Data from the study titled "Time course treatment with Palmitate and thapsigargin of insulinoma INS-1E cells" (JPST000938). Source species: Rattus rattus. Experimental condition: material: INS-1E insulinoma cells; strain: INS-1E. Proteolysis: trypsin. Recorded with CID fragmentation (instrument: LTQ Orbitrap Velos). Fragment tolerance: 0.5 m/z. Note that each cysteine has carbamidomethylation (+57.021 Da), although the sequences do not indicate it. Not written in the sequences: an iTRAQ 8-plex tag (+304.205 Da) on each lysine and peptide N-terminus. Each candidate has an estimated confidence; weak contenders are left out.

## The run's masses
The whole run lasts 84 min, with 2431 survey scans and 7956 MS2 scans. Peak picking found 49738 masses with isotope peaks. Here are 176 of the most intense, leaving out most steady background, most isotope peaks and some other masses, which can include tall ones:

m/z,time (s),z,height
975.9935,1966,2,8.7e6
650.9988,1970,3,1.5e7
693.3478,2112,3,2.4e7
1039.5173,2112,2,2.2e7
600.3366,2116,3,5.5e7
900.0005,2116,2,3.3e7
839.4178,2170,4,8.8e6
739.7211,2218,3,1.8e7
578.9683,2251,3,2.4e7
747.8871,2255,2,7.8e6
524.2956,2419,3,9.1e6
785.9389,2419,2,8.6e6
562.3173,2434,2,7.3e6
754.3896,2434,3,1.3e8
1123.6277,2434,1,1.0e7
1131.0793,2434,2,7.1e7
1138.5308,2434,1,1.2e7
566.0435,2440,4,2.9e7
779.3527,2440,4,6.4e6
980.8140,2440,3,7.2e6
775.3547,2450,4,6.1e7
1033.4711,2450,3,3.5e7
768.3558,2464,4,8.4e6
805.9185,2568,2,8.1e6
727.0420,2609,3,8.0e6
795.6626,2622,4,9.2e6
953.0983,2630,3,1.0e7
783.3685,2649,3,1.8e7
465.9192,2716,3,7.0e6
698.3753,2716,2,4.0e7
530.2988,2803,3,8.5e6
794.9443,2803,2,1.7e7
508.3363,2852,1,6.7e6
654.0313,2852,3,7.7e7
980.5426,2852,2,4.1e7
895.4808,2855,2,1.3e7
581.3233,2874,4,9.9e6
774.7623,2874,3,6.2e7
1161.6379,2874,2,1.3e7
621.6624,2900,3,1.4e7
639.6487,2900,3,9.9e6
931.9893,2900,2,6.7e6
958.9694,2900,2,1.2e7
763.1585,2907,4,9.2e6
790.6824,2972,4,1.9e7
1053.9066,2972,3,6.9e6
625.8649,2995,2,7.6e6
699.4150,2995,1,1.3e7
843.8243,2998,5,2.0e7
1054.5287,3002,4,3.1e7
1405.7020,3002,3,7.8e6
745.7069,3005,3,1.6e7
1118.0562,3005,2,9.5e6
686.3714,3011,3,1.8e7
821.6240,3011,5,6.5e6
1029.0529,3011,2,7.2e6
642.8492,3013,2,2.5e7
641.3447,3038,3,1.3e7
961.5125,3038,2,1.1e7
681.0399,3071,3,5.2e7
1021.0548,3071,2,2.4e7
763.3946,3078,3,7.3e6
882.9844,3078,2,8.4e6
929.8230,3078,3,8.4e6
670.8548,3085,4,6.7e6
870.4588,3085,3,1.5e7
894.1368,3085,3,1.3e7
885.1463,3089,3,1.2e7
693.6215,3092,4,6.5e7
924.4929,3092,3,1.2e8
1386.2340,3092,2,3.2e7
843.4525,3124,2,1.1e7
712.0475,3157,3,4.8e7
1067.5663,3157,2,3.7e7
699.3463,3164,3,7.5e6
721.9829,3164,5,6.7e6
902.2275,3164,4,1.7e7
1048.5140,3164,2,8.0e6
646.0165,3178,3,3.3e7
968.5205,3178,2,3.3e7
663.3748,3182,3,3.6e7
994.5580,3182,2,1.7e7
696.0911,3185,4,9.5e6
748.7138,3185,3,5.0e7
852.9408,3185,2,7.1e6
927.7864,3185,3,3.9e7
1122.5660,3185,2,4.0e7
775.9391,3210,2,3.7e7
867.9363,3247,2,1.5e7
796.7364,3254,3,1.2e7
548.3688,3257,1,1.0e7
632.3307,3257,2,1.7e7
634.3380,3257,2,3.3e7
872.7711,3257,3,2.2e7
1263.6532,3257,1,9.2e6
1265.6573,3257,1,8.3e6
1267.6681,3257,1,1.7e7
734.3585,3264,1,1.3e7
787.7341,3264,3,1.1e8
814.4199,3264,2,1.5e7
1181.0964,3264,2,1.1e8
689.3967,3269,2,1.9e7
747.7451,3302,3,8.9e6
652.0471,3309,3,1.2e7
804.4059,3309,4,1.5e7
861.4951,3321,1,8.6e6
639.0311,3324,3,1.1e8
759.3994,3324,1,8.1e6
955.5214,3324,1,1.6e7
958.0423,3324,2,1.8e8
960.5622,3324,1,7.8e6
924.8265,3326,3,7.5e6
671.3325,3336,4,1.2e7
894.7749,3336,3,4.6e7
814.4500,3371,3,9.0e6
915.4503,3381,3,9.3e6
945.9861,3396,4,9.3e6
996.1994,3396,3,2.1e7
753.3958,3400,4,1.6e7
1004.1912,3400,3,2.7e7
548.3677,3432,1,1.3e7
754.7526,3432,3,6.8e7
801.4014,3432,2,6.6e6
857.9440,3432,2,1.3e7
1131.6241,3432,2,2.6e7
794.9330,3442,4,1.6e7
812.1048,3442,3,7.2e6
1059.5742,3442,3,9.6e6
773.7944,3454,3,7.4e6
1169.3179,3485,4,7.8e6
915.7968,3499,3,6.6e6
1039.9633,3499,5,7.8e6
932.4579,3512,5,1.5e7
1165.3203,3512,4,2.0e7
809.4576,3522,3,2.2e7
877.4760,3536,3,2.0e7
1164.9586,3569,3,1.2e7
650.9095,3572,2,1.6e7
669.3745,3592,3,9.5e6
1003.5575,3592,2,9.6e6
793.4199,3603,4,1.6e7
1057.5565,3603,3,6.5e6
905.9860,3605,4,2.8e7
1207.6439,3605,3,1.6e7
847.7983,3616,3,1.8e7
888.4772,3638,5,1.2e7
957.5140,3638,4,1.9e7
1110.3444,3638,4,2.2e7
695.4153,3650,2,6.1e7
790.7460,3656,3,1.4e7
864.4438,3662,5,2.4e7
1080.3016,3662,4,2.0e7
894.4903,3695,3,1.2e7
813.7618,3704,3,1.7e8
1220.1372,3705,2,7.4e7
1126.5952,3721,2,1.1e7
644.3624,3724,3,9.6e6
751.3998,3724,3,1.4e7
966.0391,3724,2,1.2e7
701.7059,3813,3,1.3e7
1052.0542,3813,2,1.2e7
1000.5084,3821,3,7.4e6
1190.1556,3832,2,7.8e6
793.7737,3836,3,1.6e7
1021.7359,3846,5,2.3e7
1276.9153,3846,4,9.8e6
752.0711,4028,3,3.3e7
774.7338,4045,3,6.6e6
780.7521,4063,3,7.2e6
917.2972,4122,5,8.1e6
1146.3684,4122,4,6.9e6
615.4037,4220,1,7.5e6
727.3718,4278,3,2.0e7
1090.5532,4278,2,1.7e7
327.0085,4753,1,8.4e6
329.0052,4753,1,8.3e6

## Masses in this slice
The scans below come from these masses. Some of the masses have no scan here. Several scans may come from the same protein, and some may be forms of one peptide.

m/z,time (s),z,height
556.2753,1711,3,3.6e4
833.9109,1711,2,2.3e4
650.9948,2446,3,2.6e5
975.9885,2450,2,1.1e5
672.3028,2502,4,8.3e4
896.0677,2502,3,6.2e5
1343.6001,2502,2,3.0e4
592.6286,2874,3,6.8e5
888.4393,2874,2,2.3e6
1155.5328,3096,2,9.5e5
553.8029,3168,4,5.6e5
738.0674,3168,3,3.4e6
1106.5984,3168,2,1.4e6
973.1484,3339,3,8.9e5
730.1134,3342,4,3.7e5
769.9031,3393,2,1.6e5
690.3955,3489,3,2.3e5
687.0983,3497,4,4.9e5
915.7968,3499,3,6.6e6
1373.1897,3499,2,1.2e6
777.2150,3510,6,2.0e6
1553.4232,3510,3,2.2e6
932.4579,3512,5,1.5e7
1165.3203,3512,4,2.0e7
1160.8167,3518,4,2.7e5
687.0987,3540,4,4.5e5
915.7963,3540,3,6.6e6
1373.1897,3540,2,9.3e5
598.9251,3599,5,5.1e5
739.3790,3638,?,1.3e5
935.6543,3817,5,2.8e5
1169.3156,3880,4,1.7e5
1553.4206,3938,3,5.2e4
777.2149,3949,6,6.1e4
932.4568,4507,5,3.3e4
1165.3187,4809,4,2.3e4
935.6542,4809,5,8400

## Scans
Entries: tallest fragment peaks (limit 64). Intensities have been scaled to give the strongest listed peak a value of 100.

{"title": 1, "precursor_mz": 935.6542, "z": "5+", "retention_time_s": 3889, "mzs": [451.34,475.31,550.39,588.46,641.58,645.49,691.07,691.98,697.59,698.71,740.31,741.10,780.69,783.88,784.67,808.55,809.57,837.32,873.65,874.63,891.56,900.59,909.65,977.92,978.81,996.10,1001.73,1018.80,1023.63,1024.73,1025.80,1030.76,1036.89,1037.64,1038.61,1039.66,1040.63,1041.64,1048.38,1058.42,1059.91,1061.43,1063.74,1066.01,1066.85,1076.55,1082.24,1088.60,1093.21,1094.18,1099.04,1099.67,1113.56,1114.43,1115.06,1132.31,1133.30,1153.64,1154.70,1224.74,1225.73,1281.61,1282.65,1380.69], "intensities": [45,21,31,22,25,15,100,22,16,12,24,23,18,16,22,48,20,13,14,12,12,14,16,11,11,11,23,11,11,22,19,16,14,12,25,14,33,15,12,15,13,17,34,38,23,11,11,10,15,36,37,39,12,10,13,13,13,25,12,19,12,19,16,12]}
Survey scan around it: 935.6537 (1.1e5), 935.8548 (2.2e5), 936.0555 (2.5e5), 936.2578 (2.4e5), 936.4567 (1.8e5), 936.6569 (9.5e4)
Peptide call: not identified

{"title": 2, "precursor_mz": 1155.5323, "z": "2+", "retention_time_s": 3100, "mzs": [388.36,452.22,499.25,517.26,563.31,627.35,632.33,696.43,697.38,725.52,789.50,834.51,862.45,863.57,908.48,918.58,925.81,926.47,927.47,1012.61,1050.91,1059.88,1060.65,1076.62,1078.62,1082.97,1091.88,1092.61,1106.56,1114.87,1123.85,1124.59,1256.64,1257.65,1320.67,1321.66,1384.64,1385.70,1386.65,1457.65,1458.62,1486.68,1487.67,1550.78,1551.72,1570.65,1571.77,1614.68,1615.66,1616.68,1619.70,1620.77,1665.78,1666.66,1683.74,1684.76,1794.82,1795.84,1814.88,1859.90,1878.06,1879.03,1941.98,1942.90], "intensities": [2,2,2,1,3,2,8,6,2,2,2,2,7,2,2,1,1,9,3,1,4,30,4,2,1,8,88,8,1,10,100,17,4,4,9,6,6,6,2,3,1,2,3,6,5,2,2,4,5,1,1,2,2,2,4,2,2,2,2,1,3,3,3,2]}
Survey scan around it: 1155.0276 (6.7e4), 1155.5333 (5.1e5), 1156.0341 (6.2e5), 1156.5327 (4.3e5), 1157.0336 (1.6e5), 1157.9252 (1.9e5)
Peptide call: M[+15.9949]EDTEPFSAELLSAM[+31.9898]MR
How sure: 0.20
Other possibilities: M[+15.9949]EDTEPFSAELLSAMM[+31.9898]R, probability 0.15
The peaks do not settle the modification site.
Source protein: Guanine nucleotide-binding protein G(o) subunit alpha (Gnao1, P59215, Rattus norvegicus), if the peptide is right
What each peak is, assuming the first: 1384.64 -> y12; 1614.68 -> y14 +TE; 696.43 -> b3 +M[+15.9949]ED; 926.47 -> b5 +TE; 1457.65 -> b10; 1683.74 -> b12 +LL; 563.31 -> b2-H2O; 697.38 -> b3 13C; 927.47 -> b5 13C; 1385.70 -> y12 13C; 1458.62 -> b10 13C; 1615.66 -> y14 13C; 1684.76 -> b12 13C

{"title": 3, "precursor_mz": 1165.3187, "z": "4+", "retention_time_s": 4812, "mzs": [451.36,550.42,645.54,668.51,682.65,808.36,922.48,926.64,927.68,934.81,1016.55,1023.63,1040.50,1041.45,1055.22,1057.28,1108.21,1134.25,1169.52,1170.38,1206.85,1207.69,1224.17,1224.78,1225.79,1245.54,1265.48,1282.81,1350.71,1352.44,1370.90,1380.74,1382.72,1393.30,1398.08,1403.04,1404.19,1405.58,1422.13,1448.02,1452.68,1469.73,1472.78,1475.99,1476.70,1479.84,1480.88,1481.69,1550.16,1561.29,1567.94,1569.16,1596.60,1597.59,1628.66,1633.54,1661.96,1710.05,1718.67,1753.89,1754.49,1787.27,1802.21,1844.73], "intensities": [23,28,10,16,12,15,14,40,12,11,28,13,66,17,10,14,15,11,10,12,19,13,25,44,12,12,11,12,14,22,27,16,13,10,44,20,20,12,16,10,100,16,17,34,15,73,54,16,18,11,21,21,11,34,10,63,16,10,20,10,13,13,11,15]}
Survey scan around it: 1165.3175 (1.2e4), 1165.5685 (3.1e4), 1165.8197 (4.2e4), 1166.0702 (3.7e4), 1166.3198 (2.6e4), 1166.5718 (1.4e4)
Peptide call: GILGYTEDQVVSCDFNSNSHSSTFDAGAGIALNDNFVK
How sure: 0.90
Source protein: Glyceraldehyde-3-phosphate dehydrogenase (Gapdh, P04797, Rattus norvegicus)
What each peak is: 451.36 -> y1 +K; 550.42 -> y2 +V; 926.64 -> y5 +DNF; 1040.50 -> y6 +N; 1224.78 -> y8 +AL; 645.54 -> b4; 1380.74 -> b10; 1479.84 -> b11 +V; 1475.99 -> b24^2; 1597.59 -> b27^2 +DAG; 1023.63 -> y6-NH3; 1393.30 -> b23-H2O^2; 927.68 -> y5 13C; 1041.45 -> y6 13C; 1225.79 -> y8 13C; 1480.88 -> b11 13C

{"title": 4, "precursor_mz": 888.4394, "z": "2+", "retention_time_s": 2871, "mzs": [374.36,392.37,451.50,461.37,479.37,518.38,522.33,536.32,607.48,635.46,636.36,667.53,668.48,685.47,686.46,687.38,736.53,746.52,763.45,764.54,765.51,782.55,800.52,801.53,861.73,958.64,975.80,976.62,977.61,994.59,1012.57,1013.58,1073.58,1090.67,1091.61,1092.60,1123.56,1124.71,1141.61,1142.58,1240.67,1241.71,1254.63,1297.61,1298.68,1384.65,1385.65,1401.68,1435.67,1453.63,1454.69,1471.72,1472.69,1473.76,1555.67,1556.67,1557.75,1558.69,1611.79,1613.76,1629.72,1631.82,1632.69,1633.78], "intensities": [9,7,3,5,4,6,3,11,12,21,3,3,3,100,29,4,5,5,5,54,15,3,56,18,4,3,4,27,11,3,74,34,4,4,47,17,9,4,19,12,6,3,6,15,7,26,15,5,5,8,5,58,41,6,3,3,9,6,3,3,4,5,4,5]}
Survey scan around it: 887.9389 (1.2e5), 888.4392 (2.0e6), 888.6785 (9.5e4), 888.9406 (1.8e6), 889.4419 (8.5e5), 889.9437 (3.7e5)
Peptide call: SSGVEPDDYFLSR
How sure: 0.99
Source protein: Exo/endonuclease G (Exog, A0ABK0LY75, Rattus norvegicus)
What each peak is: 522.33 -> y4; 685.47 -> y5 +Y; 800.52 -> y6 +D; 1012.57 -> y8 +PD; 1141.61 -> y9 +E; 1240.67 -> y10 +V; 1297.61 -> y11 +G; 1384.65 -> y12 +S; 392.37 -> b1 +S; 479.37 -> b2 +S; 536.32 -> b3 +G; 635.46 -> b4 +V; 764.54 -> b5 +E; 976.62 -> b7 +PD; 1091.61 -> b8 +D; 1254.63 -> b9 +Y; 1401.68 -> b10 +F; 667.53 -> y5-H2O; 782.55 -> y6-H2O; 994.59 -> y8-H2O; 1123.56 -> y9-H2O; 461.37 -> b2-H2O; 518.38 -> b3-H2O; 746.52 -> b5-H2O; 958.64 -> b7-H2O; 1073.58 -> b8-H2O; 451.50 -> a2; 607.48 -> a4; 736.53 -> a5; 636.36 -> b4 13C; 686.46 -> y5 13C; 765.51 -> b5 13C; 801.53 -> y6 13C; 977.61 -> b7 13C; 1013.58 -> y8 13C; 1092.60 -> b8 13C; 1124.71 -> y9-H2O 13C; 1142.58 -> y9 13C; 1241.71 -> y10 13C; 1298.68 -> y11 13C; 1385.65 -> y12 13C

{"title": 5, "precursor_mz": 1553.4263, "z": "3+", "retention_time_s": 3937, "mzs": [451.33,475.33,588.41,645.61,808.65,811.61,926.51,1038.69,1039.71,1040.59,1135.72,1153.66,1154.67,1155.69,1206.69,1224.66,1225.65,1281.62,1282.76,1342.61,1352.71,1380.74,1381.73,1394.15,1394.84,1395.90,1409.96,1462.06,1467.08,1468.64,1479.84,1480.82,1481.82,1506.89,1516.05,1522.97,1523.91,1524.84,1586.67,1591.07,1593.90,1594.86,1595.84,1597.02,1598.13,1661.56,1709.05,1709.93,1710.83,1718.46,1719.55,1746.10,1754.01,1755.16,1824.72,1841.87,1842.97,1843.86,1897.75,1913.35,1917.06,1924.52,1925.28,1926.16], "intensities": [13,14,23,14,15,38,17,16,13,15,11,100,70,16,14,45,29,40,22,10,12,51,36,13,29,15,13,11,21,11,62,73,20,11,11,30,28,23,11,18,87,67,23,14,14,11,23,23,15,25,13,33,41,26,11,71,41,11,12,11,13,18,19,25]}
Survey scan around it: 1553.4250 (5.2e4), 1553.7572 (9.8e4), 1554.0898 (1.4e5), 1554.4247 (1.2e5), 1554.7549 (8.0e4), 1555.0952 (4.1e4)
The same neutral mass as scan 3, in a different charge state, but 15 min earlier. The peaks in common include that scan's b10, b11, y1, y5, y6 and y8.
Peptide call: GILGYTEDQVVSCDFNSNSHSSTFDAGAGIALNDNFVK
How sure: 0.99
Source protein: Glyceraldehyde-3-phosphate dehydrogenase (Gapdh, P04797, Rattus norvegicus)
What each peak is: 451.33 -> y1 +K; 811.61 -> y4 +NFV; 926.51 -> y5 +D; 1040.59 -> y6 +N; 1224.66 -> y8 +AL; 1394.84 -> y10 +GI; 1522.97 -> y12 +GA; 1593.90 -> y13 +A; 1926.16 -> y33^2; 475.33 -> b2 +GI; 588.41 -> b3 +L; 808.65 -> b5 +GY; 1038.69 -> b7 +TE; 1281.62 -> b9 +DQ; 1380.74 -> b10 +V; 1479.84 -> b11 +V; 1841.87 -> b14 +SCD; 1661.56 -> b29^2; 1924.52 -> b34^2; 1206.69 -> y8-H2O; 1917.06 -> y33-H2O^2; 1342.61 -> b22-H2O^2; 1135.72 -> y7-H2O or b8-H2O; 1153.66 -> y7 or b8; 1709.05 -> y14 or b30-H2O^2; 1225.65 -> y8 13C; 1282.76 -> b9 13C; 1381.73 -> b10 13C; 1395.90 -> y10 13C; 1523.91 -> y12 13C; 1594.86 -> y13 13C; 1842.97 -> b14 13C

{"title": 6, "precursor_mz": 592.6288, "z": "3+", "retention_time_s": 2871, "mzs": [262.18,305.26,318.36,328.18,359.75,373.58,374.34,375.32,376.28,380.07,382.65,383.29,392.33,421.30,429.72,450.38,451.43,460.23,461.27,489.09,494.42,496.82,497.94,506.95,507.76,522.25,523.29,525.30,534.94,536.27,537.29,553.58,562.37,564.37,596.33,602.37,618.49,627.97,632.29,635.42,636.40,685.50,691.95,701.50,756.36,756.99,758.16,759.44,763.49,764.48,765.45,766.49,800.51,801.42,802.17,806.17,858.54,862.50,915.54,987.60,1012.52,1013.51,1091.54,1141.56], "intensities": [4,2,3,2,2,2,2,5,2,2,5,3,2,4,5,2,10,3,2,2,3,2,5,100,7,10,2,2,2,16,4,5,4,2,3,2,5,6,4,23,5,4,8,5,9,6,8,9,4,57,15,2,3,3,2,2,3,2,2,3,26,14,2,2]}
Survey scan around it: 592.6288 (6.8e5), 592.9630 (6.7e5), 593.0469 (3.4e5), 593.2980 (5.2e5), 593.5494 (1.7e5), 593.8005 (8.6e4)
Same neutral mass as scan 4, in a different charge state and at about the same time. Shared peaks include that scan's b4, b5, b8, y4, y5, y6, y8 and y9.
Peptide call: SSGVEPDDYFLSR
How sure: 0.99
Source protein: Exo/endonuclease G (Exog, A0ABK0LY75, Rattus norvegicus)
What each peak is: 262.18 -> y2 +SR; 375.32 -> y3 +L; 522.25 -> y4 +F; 685.50 -> y5 +Y; 800.51 -> y6 +D; 915.54 -> y7 +D; 1012.52 -> y8 +P; 506.95 -> y8^2; 1141.56 -> y9 +E; 392.33 -> b1 +S; 536.27 -> b3 +SG; 635.42 -> b4 +V; 764.48 -> b5 +E; 1091.54 -> b8 +PDD; 627.97 -> b9^2 +Y; 701.50 -> b10^2 +F; 758.16 -> b11^2 +L; 451.43 -> a2; 376.28 -> y3 13C; 523.29 -> y4 13C; 636.40 -> b4 13C; 765.45 -> b5 13C; 1013.51 -> y8 13C

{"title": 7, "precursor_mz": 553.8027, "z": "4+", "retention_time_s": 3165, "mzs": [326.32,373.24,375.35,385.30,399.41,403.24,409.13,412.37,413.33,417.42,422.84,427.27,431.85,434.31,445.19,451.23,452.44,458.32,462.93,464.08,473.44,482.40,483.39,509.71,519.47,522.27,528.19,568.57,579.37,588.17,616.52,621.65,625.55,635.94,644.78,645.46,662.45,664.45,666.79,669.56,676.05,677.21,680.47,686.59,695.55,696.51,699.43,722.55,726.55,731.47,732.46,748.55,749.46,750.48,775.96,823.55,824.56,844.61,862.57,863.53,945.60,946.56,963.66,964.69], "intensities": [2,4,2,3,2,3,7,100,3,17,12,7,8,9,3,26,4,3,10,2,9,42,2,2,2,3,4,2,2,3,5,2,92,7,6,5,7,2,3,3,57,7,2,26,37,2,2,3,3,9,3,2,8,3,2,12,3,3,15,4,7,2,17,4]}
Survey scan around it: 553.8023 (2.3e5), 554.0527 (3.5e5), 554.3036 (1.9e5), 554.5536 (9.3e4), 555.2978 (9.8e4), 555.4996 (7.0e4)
Peptide call: ELDSITPDITPGW[+31.9898]K
How sure: 0.90
Source protein: MICOS complex subunit Mic60 (Immt, Q3KR86, Rattus norvegicus)
What each peak is: 669.56 -> y2 +W[+31.9898]K; 726.55 -> y3 +G; 823.55 -> y4 +P; 412.37 -> y4^2; 462.93 -> y5^2 +T; 625.55 -> y8^2 +PDI; 676.05 -> y9^2 +T; 775.96 -> y11^2 +SI; 434.31 -> b1 +E; 662.45 -> b3 +LD; 749.46 -> b4 +S; 862.57 -> b5 +I; 431.85 -> b5^2; 963.66 -> b6 +T; 482.40 -> b6^2; 695.55 -> b10^2; 731.47 -> b4-H2O; 844.61 -> b5-H2O; 945.60 -> b6-H2O; 686.59 -> b10-H2O^2; 750.48 -> b4 13C; 824.56 -> y4 13C; 863.53 -> b5 13C; 946.56 -> b6-H2O 13C; 964.69 -> b6 13C

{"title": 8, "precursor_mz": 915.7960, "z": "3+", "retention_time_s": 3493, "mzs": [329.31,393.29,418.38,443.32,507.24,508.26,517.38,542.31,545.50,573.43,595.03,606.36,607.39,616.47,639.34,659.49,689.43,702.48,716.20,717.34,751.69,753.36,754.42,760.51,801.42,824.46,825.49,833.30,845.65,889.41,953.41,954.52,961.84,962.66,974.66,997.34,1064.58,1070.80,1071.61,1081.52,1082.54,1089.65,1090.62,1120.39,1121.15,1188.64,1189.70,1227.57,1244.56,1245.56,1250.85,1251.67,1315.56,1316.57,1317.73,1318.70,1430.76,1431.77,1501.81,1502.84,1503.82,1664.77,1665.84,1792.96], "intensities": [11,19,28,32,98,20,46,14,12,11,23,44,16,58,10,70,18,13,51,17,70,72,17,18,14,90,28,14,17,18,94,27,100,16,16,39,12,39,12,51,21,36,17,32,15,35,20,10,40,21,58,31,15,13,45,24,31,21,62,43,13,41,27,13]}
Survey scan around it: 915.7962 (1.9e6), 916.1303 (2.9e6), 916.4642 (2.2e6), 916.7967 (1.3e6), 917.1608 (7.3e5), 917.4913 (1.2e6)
Peptide call: LVVTQEDVELAYQEAM[+15.9949]VNM[+15.9949]AR
How sure: 0.99
Source protein: Selenide, water dikinase 1 (Sephs1, A6JLZ9, Rattus norvegicus)
What each peak is: 393.29 -> y3 +M[+15.9949]AR; 507.24 -> y4 +N; 606.36 -> y5 +V; 753.36 -> y6 +M[+15.9949]; 824.46 -> y7 +A; 953.41 -> y8 +E; 1081.52 -> y9 +Q; 1244.56 -> y10 +Y; 1315.56 -> y11 +A; 418.38 -> b1 +L; 517.38 -> b2 +V; 616.47 -> b3 +V; 845.65 -> b5 +TQ; 974.66 -> b6 +E; 1089.65 -> b7 +D; 545.50 -> b7^2; 1188.64 -> b8 +V; 595.03 -> b8^2; 1317.73 -> b9 +E; 659.49 -> b9^2; 1430.76 -> b10 +L; 716.20 -> b10^2; 1501.81 -> b11 +A; 751.69 -> b11^2; 1664.77 -> b12 +Y; 833.30 -> b12^2; 1792.96 -> b13 +Q; 961.84 -> b14^2 +E; 997.34 -> b15^2 +A; 1070.80 -> b16^2 +M[+15.9949]; 1120.39 -> b17^2 +V; 1250.85 -> b19^2 +NM[+15.9949]; 1227.57 -> y10-NH3; 508.26 -> y4 13C; 607.39 -> y5 13C; 754.42 -> y6 13C; 825.49 -> y7 13C; 954.52 -> y8 13C; 1082.54 -> y9 13C; 1090.62 -> b7 13C; 1189.70 -> b8 13C; 1245.56 -> y10 13C; 1316.57 -> y11 13C; 1318.70 -> b9 13C; 1431.77 -> b10 13C; 1502.84 -> b11 13C; 1665.84 -> b12 13C

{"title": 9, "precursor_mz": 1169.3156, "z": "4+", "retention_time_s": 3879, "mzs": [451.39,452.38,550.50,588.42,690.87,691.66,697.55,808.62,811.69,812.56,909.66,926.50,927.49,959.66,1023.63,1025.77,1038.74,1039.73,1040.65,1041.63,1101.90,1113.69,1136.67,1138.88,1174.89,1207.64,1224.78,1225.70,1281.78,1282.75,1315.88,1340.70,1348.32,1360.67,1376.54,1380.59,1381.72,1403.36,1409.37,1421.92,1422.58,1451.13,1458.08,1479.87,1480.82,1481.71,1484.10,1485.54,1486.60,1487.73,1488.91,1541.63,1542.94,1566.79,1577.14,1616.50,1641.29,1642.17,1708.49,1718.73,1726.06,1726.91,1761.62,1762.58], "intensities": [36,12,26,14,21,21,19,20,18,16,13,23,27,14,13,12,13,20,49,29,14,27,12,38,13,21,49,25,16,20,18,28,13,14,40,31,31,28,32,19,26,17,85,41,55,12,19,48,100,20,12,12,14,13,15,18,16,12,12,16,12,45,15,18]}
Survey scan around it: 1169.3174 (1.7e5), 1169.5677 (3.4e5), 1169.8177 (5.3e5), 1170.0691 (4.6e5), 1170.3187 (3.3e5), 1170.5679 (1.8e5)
Relative to scan 5, this peptide measures about 15.98 Da heavier. Recurring here: that scan's b7, b9, b11, y1, y4, y5, y6 and y8.
Peptide call: GILGYTEDQVVSCDFNSNSH[+15.9949]SSTFDAGAGIALNDNFVK
How sure: 0.55
Source protein: Glyceraldehyde-3-phosphate dehydrogenase (Gapdh, P04797, Rattus norvegicus), if the peptide is right
What each peak is: 451.39 -> y1 +K; 550.50 -> y2 +V; 697.55 -> y3 +F; 811.69 -> y4 +N; 926.50 -> y5 +D; 1040.65 -> y6 +N; 1224.78 -> y8 +AL; 1174.89 -> y30^3; 588.42 -> b3 +GIL; 808.62 -> b5 +GY; 909.66 -> b6 +T; 1038.74 -> b7 +E; 1281.78 -> b9 +DQ; 1479.87 -> b11 +VV; 1566.79 -> b12 +S; 1726.91 -> b13 +C; 1484.10 -> b24^2; 1541.63 -> b25^2 +D; 1577.14 -> b26^2 +A; 1726.06 -> b30^2; 1023.63 -> y6-NH3; 1136.67 -> y7-NH3 or b8-NH3; 1761.62 -> y30^2 or b31^2; 452.38 -> y1 13C; 1041.63 -> y6 13C; 1225.70 -> y8 13C

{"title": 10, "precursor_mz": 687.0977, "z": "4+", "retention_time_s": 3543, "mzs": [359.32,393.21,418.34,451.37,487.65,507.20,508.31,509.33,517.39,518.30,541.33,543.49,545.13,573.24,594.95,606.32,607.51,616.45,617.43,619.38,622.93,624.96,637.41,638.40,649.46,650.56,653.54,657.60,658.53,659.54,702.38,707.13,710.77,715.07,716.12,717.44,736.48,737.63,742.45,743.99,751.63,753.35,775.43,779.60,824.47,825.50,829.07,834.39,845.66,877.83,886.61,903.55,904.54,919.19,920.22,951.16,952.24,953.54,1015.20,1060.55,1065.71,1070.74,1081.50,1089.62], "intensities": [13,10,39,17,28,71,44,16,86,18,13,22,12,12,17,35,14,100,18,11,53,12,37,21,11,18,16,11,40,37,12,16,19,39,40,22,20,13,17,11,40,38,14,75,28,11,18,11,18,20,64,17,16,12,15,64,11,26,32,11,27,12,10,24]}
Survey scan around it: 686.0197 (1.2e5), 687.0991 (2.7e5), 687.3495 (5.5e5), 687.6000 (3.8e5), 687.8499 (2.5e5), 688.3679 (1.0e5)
Same neutral mass as scan 8, at another charge. Recurring here: scan 8's b16^2, y3, y4, y5, y6, y7, y8 and y9.
Peptide call: LVVTQEDVELAYQEAM[+15.9949]VNM[+15.9949]AR
How sure: 0.99
Source protein: Selenide, water dikinase 1 (Sephs1, A6JLZ9, Rattus norvegicus)
What each peak is: 393.21 -> y3 +M[+15.9949]AR; 507.20 -> y4 +N; 606.32 -> y5 +V; 753.35 -> y6 +M[+15.9949]; 824.47 -> y7 +A; 953.54 -> y8 +E; 1081.50 -> y9 +Q; 541.33 -> y9^2; 622.93 -> y10^2 +Y; 658.53 -> y11^2 +A; 715.07 -> y12^2 +L; 779.60 -> y13^2 +E; 829.07 -> y14^2 +V; 886.61 -> y15^2 +D; 951.16 -> y16^2 +E; 1015.20 -> y17^2 +Q; 1065.71 -> y18^2 +T; 418.34 -> b1 +L; 517.39 -> b2 +V; 616.45 -> b3 +V; 717.44 -> b4 +T; 845.66 -> b5 +Q; 1089.62 -> b7 +ED; 716.12 -> b10^2 +VEL; 751.63 -> b11^2 +A; 1070.74 -> b16^2; 742.45 -> b11-H2O^2; 518.30 -> b2 13C; 607.51 -> y5 13C; 617.43 -> b3 13C; 825.50 -> y7 13C

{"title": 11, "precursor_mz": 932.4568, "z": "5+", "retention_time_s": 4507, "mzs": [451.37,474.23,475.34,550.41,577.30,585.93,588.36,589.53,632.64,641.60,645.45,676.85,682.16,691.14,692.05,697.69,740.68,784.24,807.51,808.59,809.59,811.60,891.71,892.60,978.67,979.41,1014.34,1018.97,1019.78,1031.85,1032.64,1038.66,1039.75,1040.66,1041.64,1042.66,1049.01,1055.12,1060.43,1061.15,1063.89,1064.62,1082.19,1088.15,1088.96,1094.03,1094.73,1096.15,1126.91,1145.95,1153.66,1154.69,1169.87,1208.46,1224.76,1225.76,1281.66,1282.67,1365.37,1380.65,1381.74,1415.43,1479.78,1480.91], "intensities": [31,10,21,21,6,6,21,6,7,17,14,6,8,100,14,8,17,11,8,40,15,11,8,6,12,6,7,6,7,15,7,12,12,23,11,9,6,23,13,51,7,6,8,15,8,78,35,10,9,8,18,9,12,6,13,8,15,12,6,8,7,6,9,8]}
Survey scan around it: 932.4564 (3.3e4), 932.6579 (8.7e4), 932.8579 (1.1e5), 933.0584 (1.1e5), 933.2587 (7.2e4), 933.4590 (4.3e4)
The same neutral mass as scan 3, in a different charge state, but 5 min earlier. Shared peaks include scan 3's b4, b10, b11, y1, y2, y6 and y8.
Peptide call: GILGYTEDQVVSCDFNSNSHSSTFDAGAGIALNDNFVK
How sure: 0.90
Source protein: Glyceraldehyde-3-phosphate dehydrogenase (Gapdh, P04797, Rattus norvegicus)
What each peak is: 451.37 -> y1 +K; 550.41 -> y2 +V; 811.60 -> y4 +NF; 1040.66 -> y6 +ND; 1224.76 -> y8 +AL; 1031.85 -> y26^3; 1126.91 -> y29^3 +VVS; 475.34 -> b2 +GI; 588.36 -> b3 +L; 645.45 -> b4 +G; 808.59 -> b5 +Y; 1038.66 -> b7 +TE; 1281.66 -> b9 +DQ; 641.60 -> b9^2; 1380.65 -> b10 +V; 691.14 -> b10^2; 1479.78 -> b11 +V; 1153.66 -> y7 or b8; 589.53 -> b3 13C; 809.59 -> b5 13C; 1041.64 -> y6 13C; 1225.76 -> y8 13C; 1282.67 -> b9 13C; 1381.74 -> b10 13C; 1480.91 -> b11 13C

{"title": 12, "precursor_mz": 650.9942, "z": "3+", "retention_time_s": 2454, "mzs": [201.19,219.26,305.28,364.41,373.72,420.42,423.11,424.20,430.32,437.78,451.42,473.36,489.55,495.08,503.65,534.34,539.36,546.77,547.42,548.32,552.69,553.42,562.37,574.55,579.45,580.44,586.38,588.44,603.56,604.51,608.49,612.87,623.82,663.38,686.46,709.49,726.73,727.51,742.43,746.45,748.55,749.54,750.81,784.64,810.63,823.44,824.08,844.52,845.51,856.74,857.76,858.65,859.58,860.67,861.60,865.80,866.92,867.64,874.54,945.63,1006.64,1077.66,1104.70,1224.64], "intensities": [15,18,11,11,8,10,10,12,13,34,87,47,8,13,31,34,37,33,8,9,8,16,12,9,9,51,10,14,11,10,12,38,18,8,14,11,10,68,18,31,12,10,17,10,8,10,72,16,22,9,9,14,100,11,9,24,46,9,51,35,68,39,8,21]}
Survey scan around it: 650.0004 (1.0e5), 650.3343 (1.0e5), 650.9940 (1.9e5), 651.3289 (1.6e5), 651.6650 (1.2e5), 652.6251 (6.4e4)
Peptide call: DNPDLFAM[+15.9949]M[+15.9949]EK
How sure: 0.99
Source protein: WD repeat-containing protein 35 (Wdr35, A6N6J5, Rattus norvegicus)
What each peak is: 451.42 -> y1 +K; 580.44 -> y2 +E; 727.51 -> y3 +M[+15.9949]; 364.41 -> y3^2; 874.54 -> y4 +M[+15.9949]; 437.78 -> y4^2; 945.63 -> y5 +A; 473.36 -> y5^2; 546.77 -> y6^2 +F; 603.56 -> y7^2 +L; 420.42 -> b1 +D; 534.34 -> b2 +N; 746.45 -> b4 +PD; 373.72 -> b4^2; 859.58 -> b5 +L; 430.32 -> b5^2; 1006.64 -> b6 +F; 503.65 -> b6^2; 1077.66 -> b7 +A; 539.36 -> b7^2; 1224.64 -> b8 +M[+15.9949]; 612.87 -> b8^2; 686.46 -> b9^2 +M[+15.9949]; 750.81 -> b10^2 +E; 495.08 -> b6-H2O^2; 709.49 -> y9^2 or y3-H2O; 860.67 -> b5 13C

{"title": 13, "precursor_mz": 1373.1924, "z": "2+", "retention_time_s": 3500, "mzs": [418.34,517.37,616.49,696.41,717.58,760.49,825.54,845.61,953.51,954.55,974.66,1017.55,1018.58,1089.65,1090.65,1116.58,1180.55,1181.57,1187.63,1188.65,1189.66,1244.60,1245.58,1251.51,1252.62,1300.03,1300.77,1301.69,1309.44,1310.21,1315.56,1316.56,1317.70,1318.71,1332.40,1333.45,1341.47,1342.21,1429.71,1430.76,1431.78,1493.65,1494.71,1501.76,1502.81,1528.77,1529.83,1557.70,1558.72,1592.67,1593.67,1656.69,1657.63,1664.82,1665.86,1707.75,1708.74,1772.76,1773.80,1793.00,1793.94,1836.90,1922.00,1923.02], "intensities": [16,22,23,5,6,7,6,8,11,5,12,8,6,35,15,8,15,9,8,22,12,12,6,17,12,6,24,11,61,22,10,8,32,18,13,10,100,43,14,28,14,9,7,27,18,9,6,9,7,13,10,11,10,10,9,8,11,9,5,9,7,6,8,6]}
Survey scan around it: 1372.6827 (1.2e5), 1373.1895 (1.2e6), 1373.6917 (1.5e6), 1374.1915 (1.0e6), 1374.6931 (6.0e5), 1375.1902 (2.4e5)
The same neutral mass as scan 8, in a different charge state and at about the same time. Recurring here: that scan's b9, b10, b11, b12, b13, y8, y10 and y11.
Peptide call: LVVTQEDVELAYQEAM[+15.9949]VNM[+15.9949]AR
How sure: 0.99
Source protein: Selenide, water dikinase 1 (Sephs1, A6JLZ9, Rattus norvegicus)
What each peak is: 953.51 -> y8; 1244.60 -> y10 +YQ; 1315.56 -> y11 +A; 1557.70 -> y13 +EL; 1656.69 -> y14 +V; 418.34 -> b1 +L; 517.37 -> b2 +V; 616.49 -> b3 +V; 717.58 -> b4 +T; 845.61 -> b5 +Q; 974.66 -> b6 +E; 1089.65 -> b7 +D; 1188.65 -> b8 +V; 1317.70 -> b9 +E; 1430.76 -> b10 +L; 1501.76 -> b11 +A; 1664.82 -> b12 +Y; 1793.00 -> b13 +Q; 1922.00 -> b14 +E; 1300.77 -> b9-NH3; 954.55 -> y8 13C; 1090.65 -> b7 13C; 1189.66 -> b8 13C; 1245.58 -> y10 13C; 1301.69 -> b9-NH3 13C; 1316.56 -> y11 13C; 1318.71 -> b9 13C; 1431.78 -> b10 13C; 1502.81 -> b11 13C; 1558.72 -> y13 13C; 1657.63 -> y14 13C; 1665.86 -> b12 13C; 1793.94 -> b13 13C; 1923.02 -> b14 13C

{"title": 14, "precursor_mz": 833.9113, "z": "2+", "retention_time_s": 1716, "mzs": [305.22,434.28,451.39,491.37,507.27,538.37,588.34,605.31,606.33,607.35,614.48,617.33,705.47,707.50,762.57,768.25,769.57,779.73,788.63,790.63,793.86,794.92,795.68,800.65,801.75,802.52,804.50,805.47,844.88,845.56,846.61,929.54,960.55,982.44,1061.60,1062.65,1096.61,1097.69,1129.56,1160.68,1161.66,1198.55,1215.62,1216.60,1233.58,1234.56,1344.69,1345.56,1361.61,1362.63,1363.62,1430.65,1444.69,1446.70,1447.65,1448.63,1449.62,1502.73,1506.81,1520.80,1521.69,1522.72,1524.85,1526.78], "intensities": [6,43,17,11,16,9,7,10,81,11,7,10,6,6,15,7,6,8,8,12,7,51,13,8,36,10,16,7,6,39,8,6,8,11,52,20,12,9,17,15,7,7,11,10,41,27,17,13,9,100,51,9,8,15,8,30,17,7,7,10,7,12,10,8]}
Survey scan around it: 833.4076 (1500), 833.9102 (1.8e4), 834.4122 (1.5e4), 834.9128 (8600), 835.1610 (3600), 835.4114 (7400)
Peptide call: EGDTDCFSK
How sure: 0.99
Source protein: Oligophrenin-1 (Ophn1, P0CAX5, Rattus norvegicus)
What each peak is: 451.39 -> y1 +K; 538.37 -> y2 +S; 845.56 -> y4 +CF; 960.55 -> y5 +D; 1061.60 -> y6 +T; 1233.58 -> y8 +GD; 617.33 -> y8^2; 434.28 -> b1 +E; 491.37 -> b2 +G; 606.33 -> b3 +D; 707.50 -> b4 +T; 982.44 -> b6 +DC; 1129.56 -> b7 +F; 1215.62 -> y8-H2O; 588.34 -> b3-H2O; 804.50 -> b5-H2O; 1198.55 -> b8-H2O; 607.35 -> b3 13C; 805.47 -> b5-H2O 13C; 846.61 -> y4 13C; 1062.65 -> y6 13C; 1234.56 -> y8 13C

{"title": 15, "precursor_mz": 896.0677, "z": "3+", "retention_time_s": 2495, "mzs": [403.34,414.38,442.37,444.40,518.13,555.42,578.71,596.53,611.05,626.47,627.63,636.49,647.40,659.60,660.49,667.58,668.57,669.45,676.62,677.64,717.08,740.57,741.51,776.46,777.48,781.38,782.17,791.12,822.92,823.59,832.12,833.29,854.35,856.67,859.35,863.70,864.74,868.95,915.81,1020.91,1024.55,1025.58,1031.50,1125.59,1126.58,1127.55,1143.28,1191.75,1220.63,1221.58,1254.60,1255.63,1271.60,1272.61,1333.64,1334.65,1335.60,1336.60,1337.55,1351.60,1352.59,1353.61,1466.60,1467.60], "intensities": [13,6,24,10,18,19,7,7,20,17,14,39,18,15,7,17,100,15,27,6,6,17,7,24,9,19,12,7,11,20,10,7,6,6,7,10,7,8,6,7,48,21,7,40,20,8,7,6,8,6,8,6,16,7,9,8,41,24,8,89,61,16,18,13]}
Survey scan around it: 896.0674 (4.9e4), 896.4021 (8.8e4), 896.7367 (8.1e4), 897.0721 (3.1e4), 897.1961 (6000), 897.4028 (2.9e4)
Peptide call: HLANM[+15.9949]M[+15.9949]GEDPETFTEEDIDR
How sure: 0.99
Source protein: Small ribosomal subunit protein uS9m (Mrps9, A6INQ7, Rattus norvegicus)
What each peak is: 403.34 -> y3 +IDR; 647.40 -> y5 +ED; 776.46 -> y6 +E; 1024.55 -> y8 +FT; 1125.59 -> y9 +T; 1254.60 -> y10 +E; 1351.60 -> y11 +P; 676.62 -> y11^2; 1466.60 -> y12 +D; 442.37 -> b1 +H; 555.42 -> b2 +L; 626.47 -> b3 +A; 740.57 -> b4 +N; 444.40 -> b5^2 +M[+15.9949]; 518.13 -> b6^2 +M[+15.9949]; 1220.63 -> b8 +GE; 611.05 -> b8^2; 1335.60 -> b9 +D; 668.57 -> b9^2; 717.08 -> b10^2 +P; 781.38 -> b11^2 +E; 832.12 -> b12^2 +T; 1333.64 -> y11-H2O; 822.92 -> b12-H2O^2; 414.38 -> a1; 741.51 -> b4 13C; 777.48 -> y6 13C; 1025.58 -> y8 13C; 1126.58 -> y9 13C; 1221.58 -> b8 13C; 1255.63 -> y10 13C; 1334.65 -> y11-H2O 13C; 1336.60 -> b9 13C; 1352.59 -> y11 13C; 1467.60 -> y12 13C

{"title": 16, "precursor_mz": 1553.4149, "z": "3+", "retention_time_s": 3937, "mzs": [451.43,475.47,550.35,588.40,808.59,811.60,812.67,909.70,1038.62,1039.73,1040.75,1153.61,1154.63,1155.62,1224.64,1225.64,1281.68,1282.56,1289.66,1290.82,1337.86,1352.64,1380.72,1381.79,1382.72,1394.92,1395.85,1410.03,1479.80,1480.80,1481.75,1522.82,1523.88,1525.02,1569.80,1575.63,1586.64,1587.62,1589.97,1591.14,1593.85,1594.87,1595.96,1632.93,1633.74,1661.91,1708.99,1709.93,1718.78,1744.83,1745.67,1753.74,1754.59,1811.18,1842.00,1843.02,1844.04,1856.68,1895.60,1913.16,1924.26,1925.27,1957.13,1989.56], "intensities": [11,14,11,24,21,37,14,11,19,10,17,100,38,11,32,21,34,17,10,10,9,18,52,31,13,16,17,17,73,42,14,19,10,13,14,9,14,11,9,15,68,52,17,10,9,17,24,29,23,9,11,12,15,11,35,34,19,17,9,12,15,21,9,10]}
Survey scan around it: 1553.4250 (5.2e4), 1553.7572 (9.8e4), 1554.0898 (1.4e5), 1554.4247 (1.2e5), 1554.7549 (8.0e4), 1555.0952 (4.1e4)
Same neutral mass as scan 3, in a different charge state, but 15 min earlier. Recurring here: that scan's b10, b11, y1, y2 and y8.
Peptide call: GILGYTEDQVVSCDFNSNSHSSTFDAGAGIALNDNFVK
How sure: 0.99
Source protein: Glyceraldehyde-3-phosphate dehydrogenase (Gapdh, P04797, Rattus norvegicus)
What each peak is: 451.43 -> y1 +K; 550.35 -> y2 +V; 811.60 -> y4 +NF; 1224.64 -> y8; 1337.86 -> y9 +I; 1394.92 -> y10 +G; 1522.82 -> y12 +GA; 1593.85 -> y13 +A; 1957.13 -> y16 +TFD; 1811.18 -> y31^2; 588.40 -> b3 +GIL; 808.59 -> b5 +GY; 1038.62 -> b7 +TE; 1281.68 -> b9 +DQ; 1380.72 -> b10 +V; 1479.80 -> b11 +V; 1842.00 -> b14 +SCD; 1632.93 -> b28^2; 1924.26 -> b34^2; 1153.61 -> y7 or b8; 1753.74 -> y30^2 or b31^2; 812.67 -> y4 13C; 1039.73 -> b7 13C; 1225.64 -> y8 13C; 1282.56 -> b9 13C; 1381.79 -> b10 13C; 1480.80 -> b11 13C; 1523.88 -> y12 13C; 1594.87 -> y13 13C; 1843.02 -> b14 13C

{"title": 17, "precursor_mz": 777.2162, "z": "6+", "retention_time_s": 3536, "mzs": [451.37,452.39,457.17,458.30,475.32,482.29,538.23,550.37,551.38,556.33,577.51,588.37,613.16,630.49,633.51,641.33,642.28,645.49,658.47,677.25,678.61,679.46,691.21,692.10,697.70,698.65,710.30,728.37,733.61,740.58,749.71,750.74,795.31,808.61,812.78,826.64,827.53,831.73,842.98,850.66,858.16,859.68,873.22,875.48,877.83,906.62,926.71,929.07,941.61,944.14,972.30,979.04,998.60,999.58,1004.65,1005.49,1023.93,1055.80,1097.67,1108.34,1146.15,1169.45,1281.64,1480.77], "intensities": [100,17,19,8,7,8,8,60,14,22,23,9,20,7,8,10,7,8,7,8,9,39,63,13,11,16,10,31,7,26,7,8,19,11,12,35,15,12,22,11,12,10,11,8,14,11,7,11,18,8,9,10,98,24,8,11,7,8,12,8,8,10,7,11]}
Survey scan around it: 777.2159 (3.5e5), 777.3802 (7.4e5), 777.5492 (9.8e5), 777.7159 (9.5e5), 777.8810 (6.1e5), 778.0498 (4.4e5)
The same neutral mass as scan 5, at another charge, but 7 min earlier. Recurring here: that scan's b2, b3, b5, b9, y1 and y5.
Peptide call: GILGYTEDQVVSCDFNSNSHSSTFDAGAGIALNDNFVK
How sure: 0.90
Source protein: Glyceraldehyde-3-phosphate dehydrogenase (Gapdh, P04797, Rattus norvegicus)
What each peak is: 451.37 -> y1 +K; 550.37 -> y2 +V; 926.71 -> y5 +DNF; 733.61 -> y11^2; 979.04 -> y16^2; 475.32 -> b2 +GI; 588.37 -> b3 +L; 645.49 -> b4 +G; 808.61 -> b5 +Y; 1281.64 -> b9; 691.21 -> b10^2 +V; 679.46 -> y3-H2O; 577.51 -> y7^2 or b8^2; 452.39 -> y1 13C; 551.38 -> y2 13C

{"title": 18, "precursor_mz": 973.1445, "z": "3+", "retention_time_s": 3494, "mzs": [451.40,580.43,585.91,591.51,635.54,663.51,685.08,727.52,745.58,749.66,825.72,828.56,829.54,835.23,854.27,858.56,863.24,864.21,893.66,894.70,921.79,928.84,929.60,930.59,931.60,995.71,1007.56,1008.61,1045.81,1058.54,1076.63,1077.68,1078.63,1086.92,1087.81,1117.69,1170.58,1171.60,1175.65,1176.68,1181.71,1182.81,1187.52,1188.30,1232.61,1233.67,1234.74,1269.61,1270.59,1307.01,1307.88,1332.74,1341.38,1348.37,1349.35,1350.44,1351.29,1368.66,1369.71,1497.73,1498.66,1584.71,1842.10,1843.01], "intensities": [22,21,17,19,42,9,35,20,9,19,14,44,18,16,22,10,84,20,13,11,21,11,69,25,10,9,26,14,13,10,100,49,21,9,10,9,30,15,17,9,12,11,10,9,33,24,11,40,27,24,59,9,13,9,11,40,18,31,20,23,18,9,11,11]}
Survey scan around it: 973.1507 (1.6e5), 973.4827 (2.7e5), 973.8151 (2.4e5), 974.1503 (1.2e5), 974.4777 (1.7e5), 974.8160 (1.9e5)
Peptide call: WGDAGAEYDVESTGVFTTM[+15.9949]EK
How sure: 0.90
Source protein: a variant or close relative of Glyceraldehyde-3-phosphate dehydrogenase (Gapdh, P04797, Rattus norvegicus)
What each peak is: 451.40 -> y1 +K; 580.43 -> y2 +E; 727.52 -> y3 +M[+15.9949]; 828.56 -> y4 +T; 929.60 -> y5 +T; 1076.63 -> y6 +F; 1175.65 -> y7 +V; 1232.61 -> y8 +G; 663.51 -> b3 +WGD; 1269.61 -> b9; 1368.66 -> b10 +V; 685.08 -> b10^2; 1497.73 -> b11 +E; 749.66 -> b11^2; 1584.71 -> b12 +S; 921.79 -> b15^2 +TGV; 1045.81 -> b17^2 +FT; 1058.54 -> y6-H2O; 863.24 -> b14-H2O^2; 635.54 -> a3 or b9^2; 829.54 -> y4 13C; 930.59 -> y5 13C; 1077.68 -> y6 13C; 1176.68 -> y7 13C; 1233.67 -> y8 13C; 1270.59 -> b9 13C; 1369.71 -> b10 13C; 1498.66 -> b11 13C

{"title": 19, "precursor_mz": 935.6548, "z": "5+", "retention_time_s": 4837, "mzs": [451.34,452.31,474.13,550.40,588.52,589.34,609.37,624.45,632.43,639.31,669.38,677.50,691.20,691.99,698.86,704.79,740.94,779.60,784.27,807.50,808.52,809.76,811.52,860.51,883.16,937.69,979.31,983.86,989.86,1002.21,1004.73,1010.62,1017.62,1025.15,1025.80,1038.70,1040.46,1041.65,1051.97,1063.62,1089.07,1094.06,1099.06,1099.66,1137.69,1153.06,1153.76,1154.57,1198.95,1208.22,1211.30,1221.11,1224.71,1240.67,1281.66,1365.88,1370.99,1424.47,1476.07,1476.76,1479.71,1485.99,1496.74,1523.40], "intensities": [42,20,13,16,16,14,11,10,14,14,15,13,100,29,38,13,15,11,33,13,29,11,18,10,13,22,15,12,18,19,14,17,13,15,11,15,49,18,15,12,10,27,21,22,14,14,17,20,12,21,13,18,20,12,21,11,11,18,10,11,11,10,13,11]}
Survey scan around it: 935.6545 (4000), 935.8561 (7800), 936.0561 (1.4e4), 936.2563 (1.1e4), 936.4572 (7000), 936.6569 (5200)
Peptide call: GILGYTEDQVVSCDFNSNSH[+15.9949]SSTFDAGAGIALNDNFVK
How sure: 0.30
Source protein: Glyceraldehyde-3-phosphate dehydrogenase (Gapdh, P04797, Rattus norvegicus), if the peptide is right
What each peak is: 451.34 -> y1 +K; 550.40 -> y2 +V; 811.52 -> y4 +NF; 1040.46 -> y6 +ND; 1153.76 -> y7 +L; 1224.71 -> y8 +A; 669.38 -> y9^2 +I; 588.52 -> b3 +GIL; 808.52 -> b5 +GY; 1038.70 -> b7 +TE; 1281.66 -> b9 +DQ; 691.20 -> b10^2 +V; 784.27 -> b12^2 +VS; 1010.62 -> a7; 1041.65 -> y6 13C

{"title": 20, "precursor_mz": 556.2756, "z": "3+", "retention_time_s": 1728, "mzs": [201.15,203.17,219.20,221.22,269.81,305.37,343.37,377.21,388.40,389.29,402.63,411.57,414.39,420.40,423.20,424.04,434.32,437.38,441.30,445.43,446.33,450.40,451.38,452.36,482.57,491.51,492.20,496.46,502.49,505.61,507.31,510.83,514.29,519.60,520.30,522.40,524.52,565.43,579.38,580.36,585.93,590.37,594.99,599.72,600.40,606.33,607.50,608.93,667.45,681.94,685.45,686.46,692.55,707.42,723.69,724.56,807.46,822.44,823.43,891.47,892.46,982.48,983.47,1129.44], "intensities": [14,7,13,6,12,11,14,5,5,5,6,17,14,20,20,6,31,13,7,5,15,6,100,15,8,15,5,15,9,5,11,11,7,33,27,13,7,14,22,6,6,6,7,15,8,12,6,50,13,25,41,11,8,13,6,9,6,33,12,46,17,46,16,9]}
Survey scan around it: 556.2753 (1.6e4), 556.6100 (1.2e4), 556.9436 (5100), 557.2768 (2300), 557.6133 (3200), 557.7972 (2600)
The same neutral mass as scan 14, at another charge and at about the same time. Recurring here: scan 14's b1, b3, b4, b6, b7 and y1.
Peptide call: EGDTDCFSK
How sure: 0.99
Source protein: Oligophrenin-1 (Ophn1, P0CAX5, Rattus norvegicus)
What each peak is: 451.38 -> y1 +K; 269.81 -> y2^2 +S; 685.45 -> y3 +F; 343.37 -> y3^2; 423.20 -> y4^2 +C; 434.32 -> b1 +E; 606.33 -> b3 +GD; 707.42 -> b4 +T; 822.44 -> b5 +D; 982.48 -> b6 +C; 1129.44 -> b7 +F; 565.43 -> b7^2; 608.93 -> b8^2 +S; 520.30 -> y2-H2O; 667.45 -> y3-H2O; 414.39 -> y4-H2O^2; 522.40 -> y6-H2O^2; 452.36 -> y1 13C; 686.46 -> y3 13C; 823.43 -> b5 13C; 983.47 -> b6 13C

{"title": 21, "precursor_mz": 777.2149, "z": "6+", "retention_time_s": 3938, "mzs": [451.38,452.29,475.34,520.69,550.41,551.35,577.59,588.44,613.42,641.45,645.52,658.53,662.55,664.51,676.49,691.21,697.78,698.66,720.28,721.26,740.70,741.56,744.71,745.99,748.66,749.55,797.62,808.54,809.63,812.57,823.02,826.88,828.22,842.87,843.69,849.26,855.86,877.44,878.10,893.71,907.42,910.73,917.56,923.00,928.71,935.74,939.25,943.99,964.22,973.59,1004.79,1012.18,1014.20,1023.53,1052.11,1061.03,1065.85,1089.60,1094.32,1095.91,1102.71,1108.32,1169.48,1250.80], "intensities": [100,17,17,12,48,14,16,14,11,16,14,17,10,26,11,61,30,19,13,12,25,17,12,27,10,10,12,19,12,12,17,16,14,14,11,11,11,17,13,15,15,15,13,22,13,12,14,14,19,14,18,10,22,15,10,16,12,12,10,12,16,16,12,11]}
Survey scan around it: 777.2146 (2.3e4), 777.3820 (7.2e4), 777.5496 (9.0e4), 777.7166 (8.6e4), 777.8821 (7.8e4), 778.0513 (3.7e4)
Same neutral mass as scan 3, in a different charge state, but 15 min earlier. The peaks in common include that scan's b4, y1 and y2.
Peptide call: GILGYTEDQVVSCDFNSNSHSSTFDAGAGIALNDNFVK
How sure: 0.90
Source protein: Glyceraldehyde-3-phosphate dehydrogenase (Gapdh, P04797, Rattus norvegicus)
What each peak is: 451.38 -> y1 +K; 550.41 -> y2 +V; 797.62 -> y13^2; 928.71 -> y15^2 +FD; 475.34 -> b2 +GI; 588.44 -> b3 +L; 645.52 -> b4 +G; 808.54 -> b5 +Y; 691.21 -> b10^2; 452.29 -> y1 13C; 551.35 -> y2 13C; 809.63 -> b5 13C

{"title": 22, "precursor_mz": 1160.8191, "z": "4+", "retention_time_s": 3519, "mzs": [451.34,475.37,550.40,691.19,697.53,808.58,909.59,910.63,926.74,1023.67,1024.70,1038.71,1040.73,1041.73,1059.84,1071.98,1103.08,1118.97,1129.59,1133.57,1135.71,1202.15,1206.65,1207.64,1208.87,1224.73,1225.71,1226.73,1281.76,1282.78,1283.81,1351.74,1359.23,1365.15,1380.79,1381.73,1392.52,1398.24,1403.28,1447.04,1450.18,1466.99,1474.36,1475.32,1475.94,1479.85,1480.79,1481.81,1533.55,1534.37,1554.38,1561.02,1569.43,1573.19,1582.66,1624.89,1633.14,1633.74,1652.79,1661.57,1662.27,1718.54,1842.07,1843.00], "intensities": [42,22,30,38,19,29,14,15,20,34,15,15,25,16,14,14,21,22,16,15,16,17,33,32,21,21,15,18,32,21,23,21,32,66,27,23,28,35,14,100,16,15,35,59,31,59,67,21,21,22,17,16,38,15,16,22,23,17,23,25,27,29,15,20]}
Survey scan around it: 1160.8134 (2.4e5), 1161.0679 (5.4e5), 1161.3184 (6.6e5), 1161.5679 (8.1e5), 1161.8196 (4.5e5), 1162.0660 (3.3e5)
Peptide call: no reliable match

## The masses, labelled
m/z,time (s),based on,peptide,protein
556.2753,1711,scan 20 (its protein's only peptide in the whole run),EGDTDCFSK,Ophn1 (rests on one peptide)
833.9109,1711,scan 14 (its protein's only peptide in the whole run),EGDTDCFSK,Ophn1 (rests on one peptide)
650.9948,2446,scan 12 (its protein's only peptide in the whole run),DNPDLFAM[+15.9949]M[+15.9949]EK,Wdr35 (rests on one peptide)
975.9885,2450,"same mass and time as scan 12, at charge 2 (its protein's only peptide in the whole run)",DNPDLFAM[+15.9949]M[+15.9949]EK,Wdr35 (rests on one peptide)
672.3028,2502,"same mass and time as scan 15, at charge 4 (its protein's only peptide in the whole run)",HLANM[+15.9949]M[+15.9949]GEDPETFTEEDIDR,Mrps9 (rests on one peptide)
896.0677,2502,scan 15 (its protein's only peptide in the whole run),HLANM[+15.9949]M[+15.9949]GEDPETFTEEDIDR,Mrps9 (rests on one peptide)
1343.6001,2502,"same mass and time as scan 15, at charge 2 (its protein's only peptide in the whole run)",HLANM[+15.9949]M[+15.9949]GEDPETFTEEDIDR,Mrps9 (rests on one peptide)
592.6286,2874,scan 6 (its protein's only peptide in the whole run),SSGVEPDDYFLSR,Exog (rests on one peptide)
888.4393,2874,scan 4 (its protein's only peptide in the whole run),SSGVEPDDYFLSR,Exog (rests on one peptide)
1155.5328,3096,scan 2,M[+15.9949]EDTEPFSAELLSAM[+31.9898]MR (only a guess),"Gnao1, if the peptide is right"
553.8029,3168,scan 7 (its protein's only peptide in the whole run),ELDSITPDITPGW[+31.9898]K,Immt (rests on one peptide)
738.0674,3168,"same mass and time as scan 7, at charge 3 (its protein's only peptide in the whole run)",ELDSITPDITPGW[+31.9898]K,Immt (rests on one peptide)
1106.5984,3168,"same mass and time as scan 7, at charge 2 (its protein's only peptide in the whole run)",ELDSITPDITPGW[+31.9898]K,Immt (rests on one peptide)
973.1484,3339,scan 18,WGDAGAEYDVESTGVFTTM[+15.9949]EK,a variant or close relative of Gapdh
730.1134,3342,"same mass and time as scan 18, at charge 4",WGDAGAEYDVESTGVFTTM[+15.9949]EK,a variant or close relative of Gapdh
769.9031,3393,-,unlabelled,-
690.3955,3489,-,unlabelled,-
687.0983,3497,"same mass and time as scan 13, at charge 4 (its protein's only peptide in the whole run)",LVVTQEDVELAYQEAM[+15.9949]VNM[+15.9949]AR,Sephs1 (rests on one peptide)
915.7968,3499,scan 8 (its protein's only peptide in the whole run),LVVTQEDVELAYQEAM[+15.9949]VNM[+15.9949]AR,Sephs1 (rests on one peptide)
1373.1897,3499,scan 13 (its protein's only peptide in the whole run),LVVTQEDVELAYQEAM[+15.9949]VNM[+15.9949]AR,Sephs1 (rests on one peptide)
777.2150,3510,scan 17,GILGYTEDQVVSCDFNSNSHSSTFDAGAGIALNDNFVK,Gapdh
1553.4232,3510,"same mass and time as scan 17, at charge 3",GILGYTEDQVVSCDFNSNSHSSTFDAGAGIALNDNFVK,Gapdh
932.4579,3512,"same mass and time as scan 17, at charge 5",GILGYTEDQVVSCDFNSNSHSSTFDAGAGIALNDNFVK,Gapdh
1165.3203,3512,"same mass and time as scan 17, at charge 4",GILGYTEDQVVSCDFNSNSHSSTFDAGAGIALNDNFVK,Gapdh
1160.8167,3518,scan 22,unlabelled,-
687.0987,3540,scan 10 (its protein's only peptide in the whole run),LVVTQEDVELAYQEAM[+15.9949]VNM[+15.9949]AR,Sephs1 (rests on one peptide)
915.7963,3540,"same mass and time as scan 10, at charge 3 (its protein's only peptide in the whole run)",LVVTQEDVELAYQEAM[+15.9949]VNM[+15.9949]AR,Sephs1 (rests on one peptide)
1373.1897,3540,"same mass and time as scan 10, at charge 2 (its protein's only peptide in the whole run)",LVVTQEDVELAYQEAM[+15.9949]VNM[+15.9949]AR,Sephs1 (rests on one peptide)
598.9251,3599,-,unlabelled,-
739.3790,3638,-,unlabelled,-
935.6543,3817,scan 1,unlabelled,-
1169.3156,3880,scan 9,GILGYTEDQVVSCDFNSNSH[+15.9949]SSTFDAGAGIALNDNFVK (uncertain),"Gapdh, if the peptide is right"
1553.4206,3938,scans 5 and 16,GILGYTEDQVVSCDFNSNSHSSTFDAGAGIALNDNFVK,Gapdh
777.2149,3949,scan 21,GILGYTEDQVVSCDFNSNSHSSTFDAGAGIALNDNFVK,Gapdh
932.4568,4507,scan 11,GILGYTEDQVVSCDFNSNSHSSTFDAGAGIALNDNFVK,Gapdh
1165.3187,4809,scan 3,GILGYTEDQVVSCDFNSNSHSSTFDAGAGIALNDNFVK,Gapdh
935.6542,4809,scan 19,GILGYTEDQVVSCDFNSNSH[+15.9949]SSTFDAGAGIALNDNFVK (only a guess),"Gapdh, if the peptide is right"

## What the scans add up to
- Scans 3, 5, 11, 16, 17, 18 and 21: 2 peptides of Glyceraldehyde-3-phosphate dehydrogenase (Gapdh, P04797, Rattus norvegicus) or of its close relatives. Scans 9 and 19 may belong here too.